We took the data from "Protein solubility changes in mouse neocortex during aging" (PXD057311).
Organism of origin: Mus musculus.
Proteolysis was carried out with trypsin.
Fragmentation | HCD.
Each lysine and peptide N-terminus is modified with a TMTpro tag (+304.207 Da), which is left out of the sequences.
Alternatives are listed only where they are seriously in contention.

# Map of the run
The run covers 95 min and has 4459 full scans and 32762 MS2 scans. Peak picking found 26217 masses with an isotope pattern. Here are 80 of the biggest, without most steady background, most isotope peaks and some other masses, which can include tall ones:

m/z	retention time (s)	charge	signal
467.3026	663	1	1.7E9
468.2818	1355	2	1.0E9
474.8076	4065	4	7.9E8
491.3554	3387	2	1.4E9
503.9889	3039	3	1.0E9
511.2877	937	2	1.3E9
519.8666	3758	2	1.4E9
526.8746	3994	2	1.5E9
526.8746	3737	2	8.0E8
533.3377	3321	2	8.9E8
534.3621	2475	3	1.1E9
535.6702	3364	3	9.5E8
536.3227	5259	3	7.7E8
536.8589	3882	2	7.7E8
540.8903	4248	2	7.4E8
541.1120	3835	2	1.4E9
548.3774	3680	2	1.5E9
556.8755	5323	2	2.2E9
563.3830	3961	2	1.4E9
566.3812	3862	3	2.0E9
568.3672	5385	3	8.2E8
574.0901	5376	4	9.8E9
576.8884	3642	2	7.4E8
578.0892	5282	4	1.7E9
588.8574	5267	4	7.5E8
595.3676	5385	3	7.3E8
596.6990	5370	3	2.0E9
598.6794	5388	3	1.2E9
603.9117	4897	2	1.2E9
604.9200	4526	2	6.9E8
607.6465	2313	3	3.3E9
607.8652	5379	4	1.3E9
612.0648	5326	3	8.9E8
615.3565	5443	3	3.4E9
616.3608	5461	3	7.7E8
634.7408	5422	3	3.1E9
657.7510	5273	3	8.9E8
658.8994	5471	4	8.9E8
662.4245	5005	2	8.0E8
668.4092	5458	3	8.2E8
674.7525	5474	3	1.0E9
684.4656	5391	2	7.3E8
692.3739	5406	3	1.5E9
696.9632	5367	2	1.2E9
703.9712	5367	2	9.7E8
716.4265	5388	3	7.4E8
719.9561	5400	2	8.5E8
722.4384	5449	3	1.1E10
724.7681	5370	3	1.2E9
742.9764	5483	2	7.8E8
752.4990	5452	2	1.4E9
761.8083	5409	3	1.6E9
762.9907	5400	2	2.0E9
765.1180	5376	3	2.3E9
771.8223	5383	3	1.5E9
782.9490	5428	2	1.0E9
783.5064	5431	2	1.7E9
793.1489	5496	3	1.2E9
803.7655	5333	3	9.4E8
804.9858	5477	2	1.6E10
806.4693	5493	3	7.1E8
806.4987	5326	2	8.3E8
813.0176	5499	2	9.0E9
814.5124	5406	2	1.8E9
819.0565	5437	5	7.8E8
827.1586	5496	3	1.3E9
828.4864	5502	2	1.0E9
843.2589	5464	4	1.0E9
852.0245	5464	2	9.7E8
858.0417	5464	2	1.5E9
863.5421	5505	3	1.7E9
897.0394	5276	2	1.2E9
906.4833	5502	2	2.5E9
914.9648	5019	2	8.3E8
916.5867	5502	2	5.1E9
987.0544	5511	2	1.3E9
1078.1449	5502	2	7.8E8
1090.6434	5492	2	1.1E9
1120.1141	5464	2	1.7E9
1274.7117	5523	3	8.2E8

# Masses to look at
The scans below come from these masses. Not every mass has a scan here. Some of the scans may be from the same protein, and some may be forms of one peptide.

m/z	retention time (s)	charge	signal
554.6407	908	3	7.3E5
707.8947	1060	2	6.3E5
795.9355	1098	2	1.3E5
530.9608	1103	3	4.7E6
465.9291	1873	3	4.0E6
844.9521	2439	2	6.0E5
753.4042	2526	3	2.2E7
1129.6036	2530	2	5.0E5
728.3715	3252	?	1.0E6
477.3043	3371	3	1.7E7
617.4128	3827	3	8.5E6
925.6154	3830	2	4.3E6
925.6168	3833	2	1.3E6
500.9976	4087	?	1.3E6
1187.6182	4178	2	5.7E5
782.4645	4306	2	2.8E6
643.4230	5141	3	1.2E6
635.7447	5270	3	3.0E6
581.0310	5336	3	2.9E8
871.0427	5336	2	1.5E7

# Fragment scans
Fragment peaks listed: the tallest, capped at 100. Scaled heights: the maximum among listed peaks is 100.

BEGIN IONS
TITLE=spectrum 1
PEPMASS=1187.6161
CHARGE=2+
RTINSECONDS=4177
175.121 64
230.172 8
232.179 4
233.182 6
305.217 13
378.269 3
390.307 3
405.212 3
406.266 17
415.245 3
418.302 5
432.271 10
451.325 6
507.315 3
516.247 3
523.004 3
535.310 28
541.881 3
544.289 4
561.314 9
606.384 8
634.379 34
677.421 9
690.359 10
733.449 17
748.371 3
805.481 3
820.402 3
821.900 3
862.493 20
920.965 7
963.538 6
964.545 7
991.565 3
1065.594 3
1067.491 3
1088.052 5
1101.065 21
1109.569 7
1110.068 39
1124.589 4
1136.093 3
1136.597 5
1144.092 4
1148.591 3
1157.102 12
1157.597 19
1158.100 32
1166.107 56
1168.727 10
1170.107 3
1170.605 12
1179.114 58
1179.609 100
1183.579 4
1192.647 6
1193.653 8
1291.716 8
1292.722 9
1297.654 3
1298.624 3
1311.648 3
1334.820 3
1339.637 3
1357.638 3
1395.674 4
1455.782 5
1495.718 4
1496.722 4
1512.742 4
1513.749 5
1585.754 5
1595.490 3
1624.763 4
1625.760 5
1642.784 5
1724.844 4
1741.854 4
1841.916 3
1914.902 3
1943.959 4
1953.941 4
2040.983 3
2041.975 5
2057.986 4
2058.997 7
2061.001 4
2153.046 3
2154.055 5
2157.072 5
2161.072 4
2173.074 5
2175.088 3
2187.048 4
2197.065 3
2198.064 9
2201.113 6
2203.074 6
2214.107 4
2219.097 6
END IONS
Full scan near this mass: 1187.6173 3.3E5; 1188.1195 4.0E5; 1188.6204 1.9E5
Fragment ions: y1 = 175.121, y3 = 432.271, y4 = 561.314, y5 = 690.359, y12 = 1512.742, b1 = 406.266, b2 = 535.310, b3 = 634.379, b4 = 733.449, b5 = 862.493, b6 = 963.538, b8 = 1192.647, b9 = 1291.716, y3-NH3 = 415.245, y4-NH3 = 544.289, y12-NH3 = 1495.718, y13-NH3 = 1624.763, a1 = 378.269, a2 = 507.315, a3 = 606.384, prec-NH3^2+ = 1179.114, internal-EETR = 516.247, intact tag = 305.217, prec-NH3^2+ M+1 = 1179.609, b8 M+1 = 1193.653, b9 M+1 = 1292.722, y12-NH3 M+1 = 1496.722, y12 M+1 = 1513.749, y13-NH3 M+1 = 1625.760
Match: TEVVETTQVYTEEETRR, very strong
From: Plectin (Plec, Q9QXS1)

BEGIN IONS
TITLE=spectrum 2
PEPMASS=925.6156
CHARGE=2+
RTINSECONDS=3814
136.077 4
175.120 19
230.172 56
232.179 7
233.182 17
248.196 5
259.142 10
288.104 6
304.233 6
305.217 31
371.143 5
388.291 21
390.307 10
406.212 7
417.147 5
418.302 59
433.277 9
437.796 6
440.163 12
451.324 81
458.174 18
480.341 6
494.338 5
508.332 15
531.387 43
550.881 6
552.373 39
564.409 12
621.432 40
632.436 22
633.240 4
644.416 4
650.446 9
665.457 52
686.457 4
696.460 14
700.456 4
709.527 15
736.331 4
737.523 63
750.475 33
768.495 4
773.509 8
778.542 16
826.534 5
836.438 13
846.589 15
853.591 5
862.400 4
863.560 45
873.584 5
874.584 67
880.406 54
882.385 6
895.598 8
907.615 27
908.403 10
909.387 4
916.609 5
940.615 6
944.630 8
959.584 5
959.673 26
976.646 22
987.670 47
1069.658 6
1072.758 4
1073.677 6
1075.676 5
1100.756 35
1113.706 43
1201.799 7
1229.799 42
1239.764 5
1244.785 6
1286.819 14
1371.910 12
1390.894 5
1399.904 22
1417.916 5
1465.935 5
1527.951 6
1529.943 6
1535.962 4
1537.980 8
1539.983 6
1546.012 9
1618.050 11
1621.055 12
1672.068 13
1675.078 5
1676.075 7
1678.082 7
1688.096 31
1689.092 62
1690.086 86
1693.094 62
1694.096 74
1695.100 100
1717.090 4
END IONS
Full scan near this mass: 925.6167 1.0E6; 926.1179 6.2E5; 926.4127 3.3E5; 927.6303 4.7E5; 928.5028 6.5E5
Fragment ions: y1 = 451.324, y2 = 564.409, y3 = 621.432, y4 = 750.475, y5 = 863.560, y6 = 976.646, y7 = 1113.706, b1 = 737.523, b2 = 874.584, b3 = 987.670, b4 = 1100.756, b4^2+ = 550.881, b5 = 1229.799, b6 = 1286.819, b7 = 1399.904, b7^2+ = 700.456, a1 = 709.527, a2 = 846.589, a3 = 959.673, a4 = 1072.758, a5 = 1201.799, a7 = 1371.910, prec-H2O^2+ = 916.609, intact tag = 305.217
Match: KHIIEGLK, very strong
From: Voltage-gated potassium channel subunit beta-1 (Kcnab1, P63143) (or a close relative)

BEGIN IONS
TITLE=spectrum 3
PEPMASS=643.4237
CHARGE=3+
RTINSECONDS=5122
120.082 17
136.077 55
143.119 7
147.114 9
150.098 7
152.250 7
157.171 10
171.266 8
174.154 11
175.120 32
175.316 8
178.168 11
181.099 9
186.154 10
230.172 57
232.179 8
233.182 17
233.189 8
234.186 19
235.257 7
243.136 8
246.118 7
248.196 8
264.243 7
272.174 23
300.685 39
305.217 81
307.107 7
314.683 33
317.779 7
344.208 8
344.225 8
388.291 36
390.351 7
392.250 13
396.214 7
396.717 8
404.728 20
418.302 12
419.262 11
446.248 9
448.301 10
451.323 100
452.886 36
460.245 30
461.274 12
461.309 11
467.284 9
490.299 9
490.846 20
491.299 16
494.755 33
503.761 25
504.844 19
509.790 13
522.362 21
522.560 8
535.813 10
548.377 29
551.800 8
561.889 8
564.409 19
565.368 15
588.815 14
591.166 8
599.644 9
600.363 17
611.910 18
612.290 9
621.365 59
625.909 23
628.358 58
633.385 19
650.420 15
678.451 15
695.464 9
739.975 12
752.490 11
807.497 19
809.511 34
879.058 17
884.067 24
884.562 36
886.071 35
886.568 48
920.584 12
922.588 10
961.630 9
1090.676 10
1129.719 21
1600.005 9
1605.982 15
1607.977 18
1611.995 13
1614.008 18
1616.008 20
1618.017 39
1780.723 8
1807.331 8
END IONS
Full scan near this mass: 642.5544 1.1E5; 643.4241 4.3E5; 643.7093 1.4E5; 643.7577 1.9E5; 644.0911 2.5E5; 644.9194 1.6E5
Fragment ions: y1 = 451.323, y2 = 565.368, y3 = 678.451, y4 = 807.497, y5 = 920.584, b3^2+ = 448.301, b4^2+ = 504.844, b6^2+ = 625.909, intact tag = 305.217
Match: TKGILELNK, strong
From: Serine/threonine-protein kinase SIK2 (Sik2, Q8CFH6)

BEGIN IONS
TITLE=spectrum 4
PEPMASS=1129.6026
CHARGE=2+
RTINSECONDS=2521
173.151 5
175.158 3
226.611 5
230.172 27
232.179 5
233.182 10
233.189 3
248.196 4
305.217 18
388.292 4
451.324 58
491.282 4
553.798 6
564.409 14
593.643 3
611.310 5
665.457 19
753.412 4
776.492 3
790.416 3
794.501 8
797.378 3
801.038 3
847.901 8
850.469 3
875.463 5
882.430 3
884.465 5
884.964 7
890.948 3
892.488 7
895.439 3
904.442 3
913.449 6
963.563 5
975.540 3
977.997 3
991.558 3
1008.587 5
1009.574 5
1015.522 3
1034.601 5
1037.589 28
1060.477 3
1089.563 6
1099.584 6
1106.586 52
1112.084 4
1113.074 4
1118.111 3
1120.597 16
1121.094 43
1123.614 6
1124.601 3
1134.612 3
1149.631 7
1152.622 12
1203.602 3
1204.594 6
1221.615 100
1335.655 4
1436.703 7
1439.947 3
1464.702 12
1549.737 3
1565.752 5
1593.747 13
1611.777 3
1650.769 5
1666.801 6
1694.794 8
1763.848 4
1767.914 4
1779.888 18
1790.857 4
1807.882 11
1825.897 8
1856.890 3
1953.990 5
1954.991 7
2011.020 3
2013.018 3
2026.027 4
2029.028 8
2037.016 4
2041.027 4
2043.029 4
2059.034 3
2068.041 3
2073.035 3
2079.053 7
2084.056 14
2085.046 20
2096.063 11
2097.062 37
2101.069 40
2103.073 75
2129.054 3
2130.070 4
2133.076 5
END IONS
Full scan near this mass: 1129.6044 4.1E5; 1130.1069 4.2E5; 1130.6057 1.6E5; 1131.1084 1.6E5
Fragment ions: y1 = 451.324, y2 = 564.409, y3 = 665.457, y4 = 794.501, y6 = 1037.589, y7 = 1152.622, y11^2+ = 790.416, y13 = 1767.914, y13^2+ = 884.465, b2 = 491.282, b6 = 892.488, b7 = 991.558, b8 = 1106.586, b8^2+ = 553.798, b9 = 1221.615, b9^2+ = 611.310, b10 = 1335.655, b11 = 1464.702, b12 = 1593.747, b12^2+ = 797.378, b13 = 1694.794, b13^2+ = 847.901, b14 = 1807.882, b14^2+ = 904.442, y4-H2O = 776.492, y7-H2O = 1134.612, b6-NH3 = 875.463, b8-NH3 = 1089.563, b9-H2O = 1203.602, b9-NH3 = 1204.594, b14-NH3 = 1790.857, b14-H2O^2+ = 895.439, a7 = 963.563, a11 = 1436.703, a12 = 1565.752, a13 = 1666.801, a14 = 1779.888, prec-H2O^2+ = 1120.597, prec-NH3^2+ = 1121.094, intact tag = 305.217, y13^2+ M+1 = 884.964
Match: GETSGRVDDNEETIK, very strong
From: Adenylate kinase isoenzyme 1 (Ak1, Q9R0Y5)

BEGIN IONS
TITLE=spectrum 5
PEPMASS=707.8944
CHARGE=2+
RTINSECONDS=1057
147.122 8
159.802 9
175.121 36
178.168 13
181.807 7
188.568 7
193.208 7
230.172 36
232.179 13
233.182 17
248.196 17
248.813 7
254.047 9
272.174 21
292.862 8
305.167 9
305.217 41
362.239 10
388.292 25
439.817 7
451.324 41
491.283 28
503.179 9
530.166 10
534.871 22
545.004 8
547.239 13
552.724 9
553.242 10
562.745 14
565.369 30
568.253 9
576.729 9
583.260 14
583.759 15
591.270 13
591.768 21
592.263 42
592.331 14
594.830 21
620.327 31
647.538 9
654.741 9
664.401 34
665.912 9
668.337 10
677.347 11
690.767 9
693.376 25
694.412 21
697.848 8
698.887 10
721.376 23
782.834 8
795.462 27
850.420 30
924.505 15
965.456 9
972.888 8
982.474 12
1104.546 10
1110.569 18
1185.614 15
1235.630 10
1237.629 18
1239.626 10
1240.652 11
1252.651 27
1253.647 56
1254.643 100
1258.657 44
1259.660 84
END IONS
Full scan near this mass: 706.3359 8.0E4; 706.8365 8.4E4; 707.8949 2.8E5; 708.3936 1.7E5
Fragment ions: y1 = 451.324, y2 = 565.369, y3 = 694.412, y4 = 795.462, y5 = 924.505, b1 = 362.239, b2 = 491.283, b3 = 620.327, b4 = 721.376, b5 = 850.420, a3 = 592.331, a4 = 693.376, prec-H2O^2+ = 698.887, intact tag = 305.217
Match: GEETENK, very strong
From: Dedicator of cytokinesis protein 3 (Dock3, Q8CIQ7)

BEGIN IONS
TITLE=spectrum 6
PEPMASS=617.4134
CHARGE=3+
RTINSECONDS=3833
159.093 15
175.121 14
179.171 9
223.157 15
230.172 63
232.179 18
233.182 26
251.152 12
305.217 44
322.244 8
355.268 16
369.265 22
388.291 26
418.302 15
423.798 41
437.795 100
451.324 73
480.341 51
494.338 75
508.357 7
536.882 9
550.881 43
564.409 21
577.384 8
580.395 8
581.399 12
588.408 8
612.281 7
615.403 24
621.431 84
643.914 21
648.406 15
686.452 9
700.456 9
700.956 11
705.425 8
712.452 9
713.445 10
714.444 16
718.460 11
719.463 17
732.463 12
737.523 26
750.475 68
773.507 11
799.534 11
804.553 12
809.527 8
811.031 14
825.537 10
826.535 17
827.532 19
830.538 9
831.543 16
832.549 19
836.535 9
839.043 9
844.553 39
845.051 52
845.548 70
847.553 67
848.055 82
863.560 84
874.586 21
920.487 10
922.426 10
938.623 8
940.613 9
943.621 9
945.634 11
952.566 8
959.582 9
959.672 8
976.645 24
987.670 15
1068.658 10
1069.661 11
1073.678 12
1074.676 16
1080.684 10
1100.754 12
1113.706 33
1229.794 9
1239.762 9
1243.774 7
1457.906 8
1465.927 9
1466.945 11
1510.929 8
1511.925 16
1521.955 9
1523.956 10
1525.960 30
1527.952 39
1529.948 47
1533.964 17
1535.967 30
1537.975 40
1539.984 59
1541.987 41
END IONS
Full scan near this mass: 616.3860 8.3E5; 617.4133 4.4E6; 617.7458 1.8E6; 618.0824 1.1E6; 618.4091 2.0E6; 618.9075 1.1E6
The same neutral mass as scan 2, at another charge and at about the same time. Shared peaks include that scan's b7^2+, y1, y2, y3, y4, y5, y6 and y7.
Fragment ions: y1 = 451.324, y2 = 564.409, y3 = 621.431, y4 = 750.475, y5 = 863.560, y6 = 976.645, y7 = 1113.706, b1 = 737.523, b1^2+ = 369.265, b2 = 874.586, b2^2+ = 437.795, b3 = 987.670, b3^2+ = 494.338, b4 = 1100.754, b4^2+ = 550.881, b5 = 1229.794, b5^2+ = 615.403, b6^2+ = 643.914, b7^2+ = 700.456, y4-H2O = 732.463, y5-H2O = 845.548, a3 = 959.672, intact tag = 305.217, b7^2+ M+1 = 700.956
Match: KHIIEGLK, very strong
From: Voltage-gated potassium channel subunit beta-1 (Kcnab1, P63143) (or a close relative)

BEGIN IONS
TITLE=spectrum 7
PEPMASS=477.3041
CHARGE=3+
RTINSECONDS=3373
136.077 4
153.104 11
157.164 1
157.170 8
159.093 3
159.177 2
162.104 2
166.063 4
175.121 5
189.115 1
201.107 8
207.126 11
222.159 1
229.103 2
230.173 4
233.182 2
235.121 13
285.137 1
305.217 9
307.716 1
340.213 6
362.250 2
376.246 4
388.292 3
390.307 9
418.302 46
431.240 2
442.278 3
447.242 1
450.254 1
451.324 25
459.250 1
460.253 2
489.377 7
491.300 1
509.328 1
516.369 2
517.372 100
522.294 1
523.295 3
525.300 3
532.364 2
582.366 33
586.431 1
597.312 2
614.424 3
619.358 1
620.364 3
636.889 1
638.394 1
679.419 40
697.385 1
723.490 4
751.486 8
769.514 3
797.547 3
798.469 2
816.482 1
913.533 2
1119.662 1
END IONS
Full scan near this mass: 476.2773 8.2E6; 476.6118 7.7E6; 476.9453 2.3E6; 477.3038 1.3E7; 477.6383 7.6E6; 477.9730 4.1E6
Fragment ions: y1 = 451.324, y2 = 582.366, y3 = 679.419, y3^2+ = 340.213, y4 = 816.482, y5 = 913.533, b1 = 418.302, b2 = 517.372, b3 = 614.424, b4 = 751.486, b4^2+ = 376.246, y4-H2O = 798.469, a1 = 390.307, a2 = 489.377, a3 = 586.431, a4 = 723.490, internal-PM-CO = 201.107, internal-PH-CO = 207.126, internal-PM = 229.103, internal-PH = 235.121, intact tag = 305.217
Match: LVPHPMK, very strong
From: Plexin-C1 (Plxnc1, Q9QZC2)

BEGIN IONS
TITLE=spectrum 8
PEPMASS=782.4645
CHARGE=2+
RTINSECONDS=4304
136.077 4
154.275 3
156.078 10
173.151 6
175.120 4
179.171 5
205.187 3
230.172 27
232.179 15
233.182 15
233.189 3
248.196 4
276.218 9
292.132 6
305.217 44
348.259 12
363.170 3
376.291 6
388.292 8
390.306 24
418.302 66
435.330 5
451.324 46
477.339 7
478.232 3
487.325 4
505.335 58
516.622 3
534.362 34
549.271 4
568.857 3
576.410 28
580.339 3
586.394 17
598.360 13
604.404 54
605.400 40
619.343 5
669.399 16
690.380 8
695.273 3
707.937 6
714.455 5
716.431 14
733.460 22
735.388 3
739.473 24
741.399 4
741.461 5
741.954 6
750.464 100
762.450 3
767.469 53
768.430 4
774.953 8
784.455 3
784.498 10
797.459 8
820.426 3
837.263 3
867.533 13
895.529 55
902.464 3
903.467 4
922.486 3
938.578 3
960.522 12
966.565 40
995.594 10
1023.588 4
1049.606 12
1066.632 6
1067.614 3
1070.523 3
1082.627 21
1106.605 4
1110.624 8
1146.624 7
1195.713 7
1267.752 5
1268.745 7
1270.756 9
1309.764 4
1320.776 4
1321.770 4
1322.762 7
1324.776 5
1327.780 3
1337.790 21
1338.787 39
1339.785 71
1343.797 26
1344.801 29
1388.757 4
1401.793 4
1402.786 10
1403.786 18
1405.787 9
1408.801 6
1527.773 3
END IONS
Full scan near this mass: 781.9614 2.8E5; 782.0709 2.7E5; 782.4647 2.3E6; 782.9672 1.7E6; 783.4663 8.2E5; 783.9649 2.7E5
Fragment ions: y1 = 451.324, y2 = 598.360, y3 = 669.399, y4 = 797.459, y5 = 960.522, y7 = 1146.624, b1 = 418.302, b2 = 505.335, b3 = 604.404, b4 = 767.469, b5 = 895.529, b6 = 966.565, y2-CH4SO = 534.362, y3-CH4SO = 605.400, y4-CH4SO = 733.460, y6-CH4SO = 995.594, y7-CH4SO = 1082.627, b2-H2O = 487.325, b3-H2O = 586.394, b7-CH4SO = 1049.606, a1 = 390.306, a2 = 477.339, a3 = 576.410, a4 = 739.473, a5 = 867.533, prec-CH4SO^2+ = 750.464, internal-YQA = 363.170, internal-SVYQ = 478.232, imm Y = 136.077, intact tag = 305.217
Match: LSVYQAM(ox)K, very strong
From: Plectin (Plec, Q9QXS1)

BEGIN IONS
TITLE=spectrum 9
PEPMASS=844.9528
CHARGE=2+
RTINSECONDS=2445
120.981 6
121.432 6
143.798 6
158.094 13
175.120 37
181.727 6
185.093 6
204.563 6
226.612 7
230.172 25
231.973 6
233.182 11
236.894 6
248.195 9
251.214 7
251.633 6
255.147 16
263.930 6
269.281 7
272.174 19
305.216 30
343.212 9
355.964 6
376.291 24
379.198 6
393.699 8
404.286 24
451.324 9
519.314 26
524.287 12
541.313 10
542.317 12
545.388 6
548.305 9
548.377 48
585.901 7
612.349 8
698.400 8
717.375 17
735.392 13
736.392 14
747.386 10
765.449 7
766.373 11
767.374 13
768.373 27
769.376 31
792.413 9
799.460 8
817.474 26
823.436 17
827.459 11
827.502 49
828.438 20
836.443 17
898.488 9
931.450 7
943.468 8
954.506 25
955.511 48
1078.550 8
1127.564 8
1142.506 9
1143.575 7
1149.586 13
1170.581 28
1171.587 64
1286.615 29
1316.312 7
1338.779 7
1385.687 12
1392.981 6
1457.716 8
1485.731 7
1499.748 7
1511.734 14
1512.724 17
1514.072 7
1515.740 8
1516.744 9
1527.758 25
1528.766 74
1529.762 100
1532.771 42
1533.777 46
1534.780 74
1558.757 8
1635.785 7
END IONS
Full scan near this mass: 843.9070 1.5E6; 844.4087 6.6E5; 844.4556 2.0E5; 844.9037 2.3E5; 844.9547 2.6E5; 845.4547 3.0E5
Fragment ions: y1 = 175.120, y2 = 272.174, y3 = 343.212, y5 = 541.313, y6 = 612.349, y10 = 954.506, y12 = 1170.581, b1 = 404.286, b2 = 519.314, b4 = 735.392, b5 = 792.413, y1-NH3 = 158.094, y2-NH3 = 255.147, y5-NH3 = 524.287, b4-H2O = 717.375, a1 = 376.291, prec-NH3^2+ = 836.443, intact tag = 305.216
Match: VDSEGPSTAPTAPR, very strong
From: Multiple myeloma tumor-associated protein 2 homolog (Mmtag2, Q99LX5)

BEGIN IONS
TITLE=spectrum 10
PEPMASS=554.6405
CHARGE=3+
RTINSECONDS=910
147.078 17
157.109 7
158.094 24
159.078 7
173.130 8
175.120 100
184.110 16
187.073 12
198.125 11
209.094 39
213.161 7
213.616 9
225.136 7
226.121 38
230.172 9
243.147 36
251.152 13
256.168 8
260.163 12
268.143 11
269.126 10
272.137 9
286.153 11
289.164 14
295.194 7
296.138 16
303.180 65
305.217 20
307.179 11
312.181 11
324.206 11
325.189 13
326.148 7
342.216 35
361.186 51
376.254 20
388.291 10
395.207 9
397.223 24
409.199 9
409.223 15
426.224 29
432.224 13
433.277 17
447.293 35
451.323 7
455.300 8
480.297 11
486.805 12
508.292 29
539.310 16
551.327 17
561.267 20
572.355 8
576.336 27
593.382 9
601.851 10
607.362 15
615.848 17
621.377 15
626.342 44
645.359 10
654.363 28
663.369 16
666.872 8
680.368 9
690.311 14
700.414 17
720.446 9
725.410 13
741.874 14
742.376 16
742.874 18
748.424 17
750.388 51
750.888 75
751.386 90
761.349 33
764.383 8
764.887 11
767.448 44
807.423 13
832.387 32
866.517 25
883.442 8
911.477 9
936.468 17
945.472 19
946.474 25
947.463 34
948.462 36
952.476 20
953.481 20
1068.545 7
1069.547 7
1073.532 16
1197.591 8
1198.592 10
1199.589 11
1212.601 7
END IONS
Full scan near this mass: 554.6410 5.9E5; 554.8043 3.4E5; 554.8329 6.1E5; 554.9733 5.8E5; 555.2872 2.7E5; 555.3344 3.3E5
Fragment ions: y1 = 175.120, y2 = 303.180, y3 = 432.224, y4 = 561.267, y5 = 690.311, y6 = 761.349, y7 = 832.387, y8 = 945.472, y9 = 1073.532, b1 = 433.277, b2^2+ = 295.194, b6^2+ = 486.805, b7^2+ = 551.327, b8^2+ = 615.848, b9^2+ = 680.368, y1-H2O = 157.109, y1-NH3 = 158.094, y2-NH3 = 286.153, y10-NH3 = 1212.601, b2-NH3 = 572.355, b3-NH3 = 700.414, internal-LAA = 256.168, intact tag = 305.217
Match: QRQLAAEEEQR, very strong
From: Plectin (Plec, Q9QXS1)

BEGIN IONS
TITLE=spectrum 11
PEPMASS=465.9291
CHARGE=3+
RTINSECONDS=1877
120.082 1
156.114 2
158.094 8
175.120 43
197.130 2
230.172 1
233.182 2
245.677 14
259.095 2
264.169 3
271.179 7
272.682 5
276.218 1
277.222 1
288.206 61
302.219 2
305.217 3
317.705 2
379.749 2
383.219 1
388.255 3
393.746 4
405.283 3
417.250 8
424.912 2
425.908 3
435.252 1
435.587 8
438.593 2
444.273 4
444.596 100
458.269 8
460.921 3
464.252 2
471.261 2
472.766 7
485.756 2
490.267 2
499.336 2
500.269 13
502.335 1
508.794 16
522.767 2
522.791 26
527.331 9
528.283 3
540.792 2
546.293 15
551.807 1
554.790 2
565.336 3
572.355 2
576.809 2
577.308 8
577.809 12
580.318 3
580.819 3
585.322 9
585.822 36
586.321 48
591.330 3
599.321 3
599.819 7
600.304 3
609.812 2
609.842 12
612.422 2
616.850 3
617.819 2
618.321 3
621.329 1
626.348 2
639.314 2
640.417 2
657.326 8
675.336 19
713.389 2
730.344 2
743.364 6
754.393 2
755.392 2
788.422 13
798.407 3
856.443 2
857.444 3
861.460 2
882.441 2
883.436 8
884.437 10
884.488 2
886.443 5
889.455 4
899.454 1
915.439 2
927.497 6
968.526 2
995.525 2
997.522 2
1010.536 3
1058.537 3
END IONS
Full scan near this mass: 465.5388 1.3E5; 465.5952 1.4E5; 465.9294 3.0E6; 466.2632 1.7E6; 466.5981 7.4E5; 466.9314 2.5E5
Fragment ions: y1 = 175.120, y2 = 288.206, y3 = 417.250, y4 = 546.293, y5 = 675.336, y6 = 788.422, y7^2+ = 472.766, b5^2+ = 490.267, b6^2+ = 554.790, y1-NH3 = 158.094, y2-NH3 = 271.179, y4-H2O = 528.283, y5-H2O = 657.326, y7-NH3 = 927.497, y7-NH3^2+ = 464.252, b2-NH3 = 591.330, prec-CH4SO^3+ = 444.596, intact tag = 305.217
Match: M(ox)RIEEEIR, very strong
From: Plectin (Plec, Q9QXS1)

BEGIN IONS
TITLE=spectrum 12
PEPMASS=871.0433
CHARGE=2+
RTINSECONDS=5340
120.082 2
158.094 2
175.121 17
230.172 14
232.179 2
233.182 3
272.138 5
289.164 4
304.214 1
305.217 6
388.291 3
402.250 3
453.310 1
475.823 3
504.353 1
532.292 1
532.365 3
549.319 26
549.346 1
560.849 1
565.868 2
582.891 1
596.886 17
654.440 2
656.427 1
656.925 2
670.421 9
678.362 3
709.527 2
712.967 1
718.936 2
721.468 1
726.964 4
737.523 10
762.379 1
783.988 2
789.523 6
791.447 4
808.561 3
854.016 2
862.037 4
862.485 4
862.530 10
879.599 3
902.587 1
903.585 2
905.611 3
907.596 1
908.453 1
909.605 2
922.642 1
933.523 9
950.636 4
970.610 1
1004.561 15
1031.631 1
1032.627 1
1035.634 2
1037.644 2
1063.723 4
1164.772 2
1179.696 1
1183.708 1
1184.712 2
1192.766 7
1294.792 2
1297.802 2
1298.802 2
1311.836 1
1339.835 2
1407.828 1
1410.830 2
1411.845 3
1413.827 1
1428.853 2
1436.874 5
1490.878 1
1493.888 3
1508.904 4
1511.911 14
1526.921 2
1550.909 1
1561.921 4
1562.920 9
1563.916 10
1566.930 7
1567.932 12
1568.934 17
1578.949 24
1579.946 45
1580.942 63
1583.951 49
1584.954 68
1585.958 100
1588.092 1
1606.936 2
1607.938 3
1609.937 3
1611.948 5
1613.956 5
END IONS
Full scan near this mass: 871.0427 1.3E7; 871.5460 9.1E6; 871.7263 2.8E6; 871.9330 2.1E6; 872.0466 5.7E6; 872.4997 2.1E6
Fragment ions: y1 = 175.121, y2 = 289.164, y3 = 402.250, y4 = 549.319, y5 = 678.362, y6 = 791.447, y7 = 862.485, y8 = 933.523, y9 = 1004.561, b1 = 737.523, b2 = 808.561, b3 = 879.599, b4 = 950.636, b5 = 1063.723, b5^2+ = 532.365, b6 = 1192.766, b6^2+ = 596.886, b7 = 1339.835, b7^2+ = 670.421, b8^2+ = 726.964, b9^2+ = 783.988, y1-NH3 = 158.094, y2-NH3 = 272.138, y4-NH3 = 532.292, a1 = 709.527, a4 = 922.642, a6 = 1164.772, a7 = 1311.836, prec-H2O^2+ = 862.037, prec-NH3^2+ = 862.530, imm F = 120.082, intact tag = 305.217
Match: KAAALEFLNR, very strong
From: Stress-induced-phosphoprotein 1 (Stip1, Q60864)

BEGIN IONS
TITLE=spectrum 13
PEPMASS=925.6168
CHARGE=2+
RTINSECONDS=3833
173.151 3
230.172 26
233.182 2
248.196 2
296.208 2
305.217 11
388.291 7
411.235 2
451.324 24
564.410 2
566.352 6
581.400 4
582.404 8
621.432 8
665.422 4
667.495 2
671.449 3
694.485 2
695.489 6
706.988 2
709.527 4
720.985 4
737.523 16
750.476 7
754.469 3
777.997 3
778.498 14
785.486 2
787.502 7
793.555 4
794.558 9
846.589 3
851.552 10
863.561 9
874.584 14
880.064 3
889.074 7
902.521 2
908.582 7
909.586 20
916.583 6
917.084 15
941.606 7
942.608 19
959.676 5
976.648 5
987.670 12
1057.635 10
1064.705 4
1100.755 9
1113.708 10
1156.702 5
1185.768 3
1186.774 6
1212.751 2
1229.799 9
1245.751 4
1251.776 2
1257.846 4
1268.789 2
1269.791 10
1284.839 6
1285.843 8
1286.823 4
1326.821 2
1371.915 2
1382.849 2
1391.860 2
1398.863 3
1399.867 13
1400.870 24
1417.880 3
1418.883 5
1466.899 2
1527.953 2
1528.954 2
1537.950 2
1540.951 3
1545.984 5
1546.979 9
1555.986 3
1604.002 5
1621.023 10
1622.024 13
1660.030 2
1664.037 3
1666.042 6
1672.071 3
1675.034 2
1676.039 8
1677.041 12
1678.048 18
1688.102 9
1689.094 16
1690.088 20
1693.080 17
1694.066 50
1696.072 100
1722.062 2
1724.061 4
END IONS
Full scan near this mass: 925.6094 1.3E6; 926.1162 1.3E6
Same neutral mass as scan 6, in a different charge state and at about the same time. The peaks in common include that scan's b5, y1, y2, y3, y4, y5, y6 and y7.
Fragment ions: y1 = 451.324, y2 = 564.410, y3 = 621.432, y4 = 750.476, y5 = 863.561, y6 = 976.648, y7 = 1113.708, b1 = 737.523, b2 = 874.584, b3 = 987.670, b4 = 1100.755, b5 = 1229.799, b6 = 1286.823, b6-NH3 = 1269.791, a1 = 709.527, a2 = 846.589, a3 = 959.676, intact tag = 305.217
Match: KHIIEGLK, very strong
From: Voltage-gated potassium channel subunit beta-1 (Kcnab1, P63143) (or a close relative)

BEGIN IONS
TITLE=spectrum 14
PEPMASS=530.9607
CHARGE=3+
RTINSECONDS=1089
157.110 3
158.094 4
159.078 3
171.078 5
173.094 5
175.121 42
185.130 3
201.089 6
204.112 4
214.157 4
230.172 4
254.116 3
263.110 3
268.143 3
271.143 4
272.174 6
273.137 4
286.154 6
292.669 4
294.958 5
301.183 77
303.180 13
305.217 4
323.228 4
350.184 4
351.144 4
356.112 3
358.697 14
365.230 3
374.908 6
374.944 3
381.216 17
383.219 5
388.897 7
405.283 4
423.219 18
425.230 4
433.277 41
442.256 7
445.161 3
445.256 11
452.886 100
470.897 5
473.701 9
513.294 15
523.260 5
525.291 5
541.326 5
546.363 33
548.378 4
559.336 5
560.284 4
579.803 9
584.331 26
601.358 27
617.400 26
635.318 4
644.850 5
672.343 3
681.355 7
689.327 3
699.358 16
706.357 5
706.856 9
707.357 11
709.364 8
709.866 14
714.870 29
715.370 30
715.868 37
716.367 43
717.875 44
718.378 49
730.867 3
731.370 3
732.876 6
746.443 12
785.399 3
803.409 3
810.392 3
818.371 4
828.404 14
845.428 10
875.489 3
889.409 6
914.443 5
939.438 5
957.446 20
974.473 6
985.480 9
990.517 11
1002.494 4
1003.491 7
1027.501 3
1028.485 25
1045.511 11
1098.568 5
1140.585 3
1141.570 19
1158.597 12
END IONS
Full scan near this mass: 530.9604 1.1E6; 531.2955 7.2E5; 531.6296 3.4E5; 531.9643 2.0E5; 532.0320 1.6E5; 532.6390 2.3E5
Fragment ions: y1 = 175.121, y2 = 303.180, y5 = 601.358, y5^2+ = 301.183, y6^2+ = 358.697, y7 = 845.428, y7^2+ = 423.219, y8 = 974.473, y9 = 1045.511, y9^2+ = 523.260, y10 = 1158.597, y10^2+ = 579.803, b1 = 433.277, b2 = 546.363, b3 = 617.400, b4 = 746.443, b5 = 875.489, b6 = 990.517, b9^2+ = 644.850, y1-H2O = 157.110, y1-NH3 = 158.094, y2-NH3 = 286.154, y3-NH3 = 442.256, y4-NH3 = 513.294, y5-NH3 = 584.331, y5-NH3^2+ = 292.669, y6-NH3 = 699.358, y6-NH3^2+ = 350.184, y7-NH3 = 828.404, y8-NH3 = 957.446, y9-H2O = 1027.501, y9-NH3 = 1028.485, y10-H2O = 1140.585, y10-NH3 = 1141.570, a1 = 405.283, internal-AE-CO = 173.094, internal-LA = 185.130, internal-AE = 201.089, internal-AEED = 445.161, intact tag = 305.217
Match: QLAEEDAARQR, very strong
From: Plectin (Plec, Q9QXS1)

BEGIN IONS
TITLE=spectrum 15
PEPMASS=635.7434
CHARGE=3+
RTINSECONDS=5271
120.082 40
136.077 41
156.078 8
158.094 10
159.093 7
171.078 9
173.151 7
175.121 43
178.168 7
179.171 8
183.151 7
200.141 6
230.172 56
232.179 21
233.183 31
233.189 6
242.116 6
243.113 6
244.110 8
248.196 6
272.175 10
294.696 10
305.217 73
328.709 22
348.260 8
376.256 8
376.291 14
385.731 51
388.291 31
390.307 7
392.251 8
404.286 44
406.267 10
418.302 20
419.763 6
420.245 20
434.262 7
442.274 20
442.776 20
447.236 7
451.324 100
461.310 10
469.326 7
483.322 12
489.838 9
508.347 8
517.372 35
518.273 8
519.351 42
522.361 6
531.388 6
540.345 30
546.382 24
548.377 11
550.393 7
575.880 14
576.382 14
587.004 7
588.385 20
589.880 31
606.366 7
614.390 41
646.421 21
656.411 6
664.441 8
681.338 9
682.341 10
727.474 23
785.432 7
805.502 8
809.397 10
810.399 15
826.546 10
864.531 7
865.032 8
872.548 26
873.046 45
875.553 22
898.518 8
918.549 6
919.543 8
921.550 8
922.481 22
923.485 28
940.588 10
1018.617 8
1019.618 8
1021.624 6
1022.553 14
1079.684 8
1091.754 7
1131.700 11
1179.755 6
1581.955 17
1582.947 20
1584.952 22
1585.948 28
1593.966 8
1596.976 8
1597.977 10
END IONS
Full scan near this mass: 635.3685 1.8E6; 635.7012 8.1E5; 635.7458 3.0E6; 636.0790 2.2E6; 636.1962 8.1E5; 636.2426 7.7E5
Fragment ions: y1 = 451.324, y2 = 614.390, y3 = 727.474, y4 = 826.546, y5 = 940.588, b1 = 420.245, b3^2+ = 483.322, b4 = 1079.684, b4^2+ = 540.345, b5^2+ = 589.880, b6^2+ = 646.421, a1 = 392.251, imm Y = 136.077, intact tag = 305.217
Match: DKLNVLYK, very strong
From: Centrosomal protein of 135 kDa (Cep135, Q6P5D4)
Probable co-eluting peptide: TLHNLVIQYASQGR, charge 3, m/z 635.36; its peaks: y1 = 175.121, y4 = 447.236, y5 = 518.273, b2 = 519.351, b3 = 656.411, y6 = 681.338, y7 = 809.397, y8 = 922.481

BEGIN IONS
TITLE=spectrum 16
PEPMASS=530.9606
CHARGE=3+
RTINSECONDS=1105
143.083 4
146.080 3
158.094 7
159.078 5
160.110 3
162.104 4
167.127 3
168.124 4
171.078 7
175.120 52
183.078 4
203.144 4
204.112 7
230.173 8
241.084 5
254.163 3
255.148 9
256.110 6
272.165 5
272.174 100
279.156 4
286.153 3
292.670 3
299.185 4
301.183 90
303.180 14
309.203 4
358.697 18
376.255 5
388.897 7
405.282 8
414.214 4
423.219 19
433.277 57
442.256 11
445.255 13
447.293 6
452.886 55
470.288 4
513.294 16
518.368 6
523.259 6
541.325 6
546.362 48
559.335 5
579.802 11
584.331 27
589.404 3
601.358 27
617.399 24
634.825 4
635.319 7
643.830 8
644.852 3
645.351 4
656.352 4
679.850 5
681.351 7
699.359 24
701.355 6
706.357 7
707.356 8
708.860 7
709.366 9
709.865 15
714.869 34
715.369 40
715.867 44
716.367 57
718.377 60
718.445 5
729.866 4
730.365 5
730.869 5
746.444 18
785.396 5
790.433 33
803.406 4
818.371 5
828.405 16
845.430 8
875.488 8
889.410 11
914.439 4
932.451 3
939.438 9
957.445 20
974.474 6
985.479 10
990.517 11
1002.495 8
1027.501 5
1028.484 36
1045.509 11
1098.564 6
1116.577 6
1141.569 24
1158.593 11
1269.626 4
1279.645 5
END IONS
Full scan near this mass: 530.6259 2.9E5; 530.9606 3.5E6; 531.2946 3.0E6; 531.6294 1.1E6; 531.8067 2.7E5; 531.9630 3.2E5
The same precursor as scan 14 and at about the same time. Recurring here: scan 14's y6^2+, y7, y7^2+, y8, y9, y9^2+, y10 and y10^2+.
Fragment ions: y1 = 175.120, y2 = 303.180, y5 = 601.358, y5^2+ = 301.183, y6^2+ = 358.697, y7 = 845.430, y7^2+ = 423.219, y8 = 974.474, y9 = 1045.509, y9^2+ = 523.259, y10 = 1158.593, y10^2+ = 579.802, b1 = 433.277, b2 = 546.362, b3 = 617.399, b4 = 746.444, b5 = 875.488, b6 = 990.517, b9^2+ = 644.852, y1-NH3 = 158.094, y2-NH3 = 286.153, y3-NH3 = 442.256, y4-NH3 = 513.294, y5-NH3 = 584.331, y5-NH3^2+ = 292.670, y6-NH3 = 699.359, y7-NH3 = 828.405, y7-H2O^2+ = 414.214, y8-NH3 = 957.445, y9-H2O = 1027.501, y9-NH3 = 1028.484, y10-NH3 = 1141.569, a1 = 405.282, a2 = 518.368, a3 = 589.404, a4 = 718.445, internal-AA = 143.083, internal-AAR = 299.185, b9^2+ M+1 = 645.351
Match: QLAEEDAARQR, very strong
From: Plectin (Plec, Q9QXS1)

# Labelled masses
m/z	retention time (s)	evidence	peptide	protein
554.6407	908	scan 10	QRQLAAEEEQR	Plec
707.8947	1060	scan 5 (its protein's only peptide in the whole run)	GEETENK	Dock3 (rests on one peptide)
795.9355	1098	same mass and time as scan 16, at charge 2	QLAEEDAARQR	Plec
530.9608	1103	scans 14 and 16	QLAEEDAARQR	Plec
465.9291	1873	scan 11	M(ox)RIEEEIR	Plec
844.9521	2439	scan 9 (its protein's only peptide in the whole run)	VDSEGPSTAPTAPR	Mmtag2 (rests on one peptide)
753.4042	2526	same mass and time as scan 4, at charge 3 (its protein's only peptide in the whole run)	GETSGRVDDNEETIK	Ak1 (rests on one peptide)
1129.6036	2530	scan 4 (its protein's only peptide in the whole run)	GETSGRVDDNEETIK	Ak1 (rests on one peptide)
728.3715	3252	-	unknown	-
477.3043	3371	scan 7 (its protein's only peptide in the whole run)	LVPHPMK	Plxnc1 (rests on one peptide)
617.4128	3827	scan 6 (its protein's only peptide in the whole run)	KHIIEGLK	Kcnab1 (or a close relative) (rests on one peptide)
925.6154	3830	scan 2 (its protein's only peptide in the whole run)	KHIIEGLK	Kcnab1 (or a close relative) (rests on one peptide)
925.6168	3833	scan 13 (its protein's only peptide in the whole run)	KHIIEGLK	Kcnab1 (or a close relative) (rests on one peptide)
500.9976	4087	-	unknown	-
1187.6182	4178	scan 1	TEVVETTQVYTEEETRR	Plec
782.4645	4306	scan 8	LSVYQAM(ox)K	Plec
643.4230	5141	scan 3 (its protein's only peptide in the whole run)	TKGILELNK	Sik2 (rests on one peptide)
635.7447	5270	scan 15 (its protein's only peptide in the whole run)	DKLNVLYK	Cep135 (rests on one peptide)
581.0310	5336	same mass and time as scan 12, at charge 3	KAAALEFLNR	Stip1
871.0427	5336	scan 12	KAAALEFLNR	Stip1

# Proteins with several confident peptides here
- Scans 1, 8, 10, 11, 14 and 16: 5 peptides of Plectin (Plec, Q9QXS1). These scans cover residues 1593-1600, 1963-1973, 2117-2127, 3693-3709 and 4091-4098 of its 4691 residues.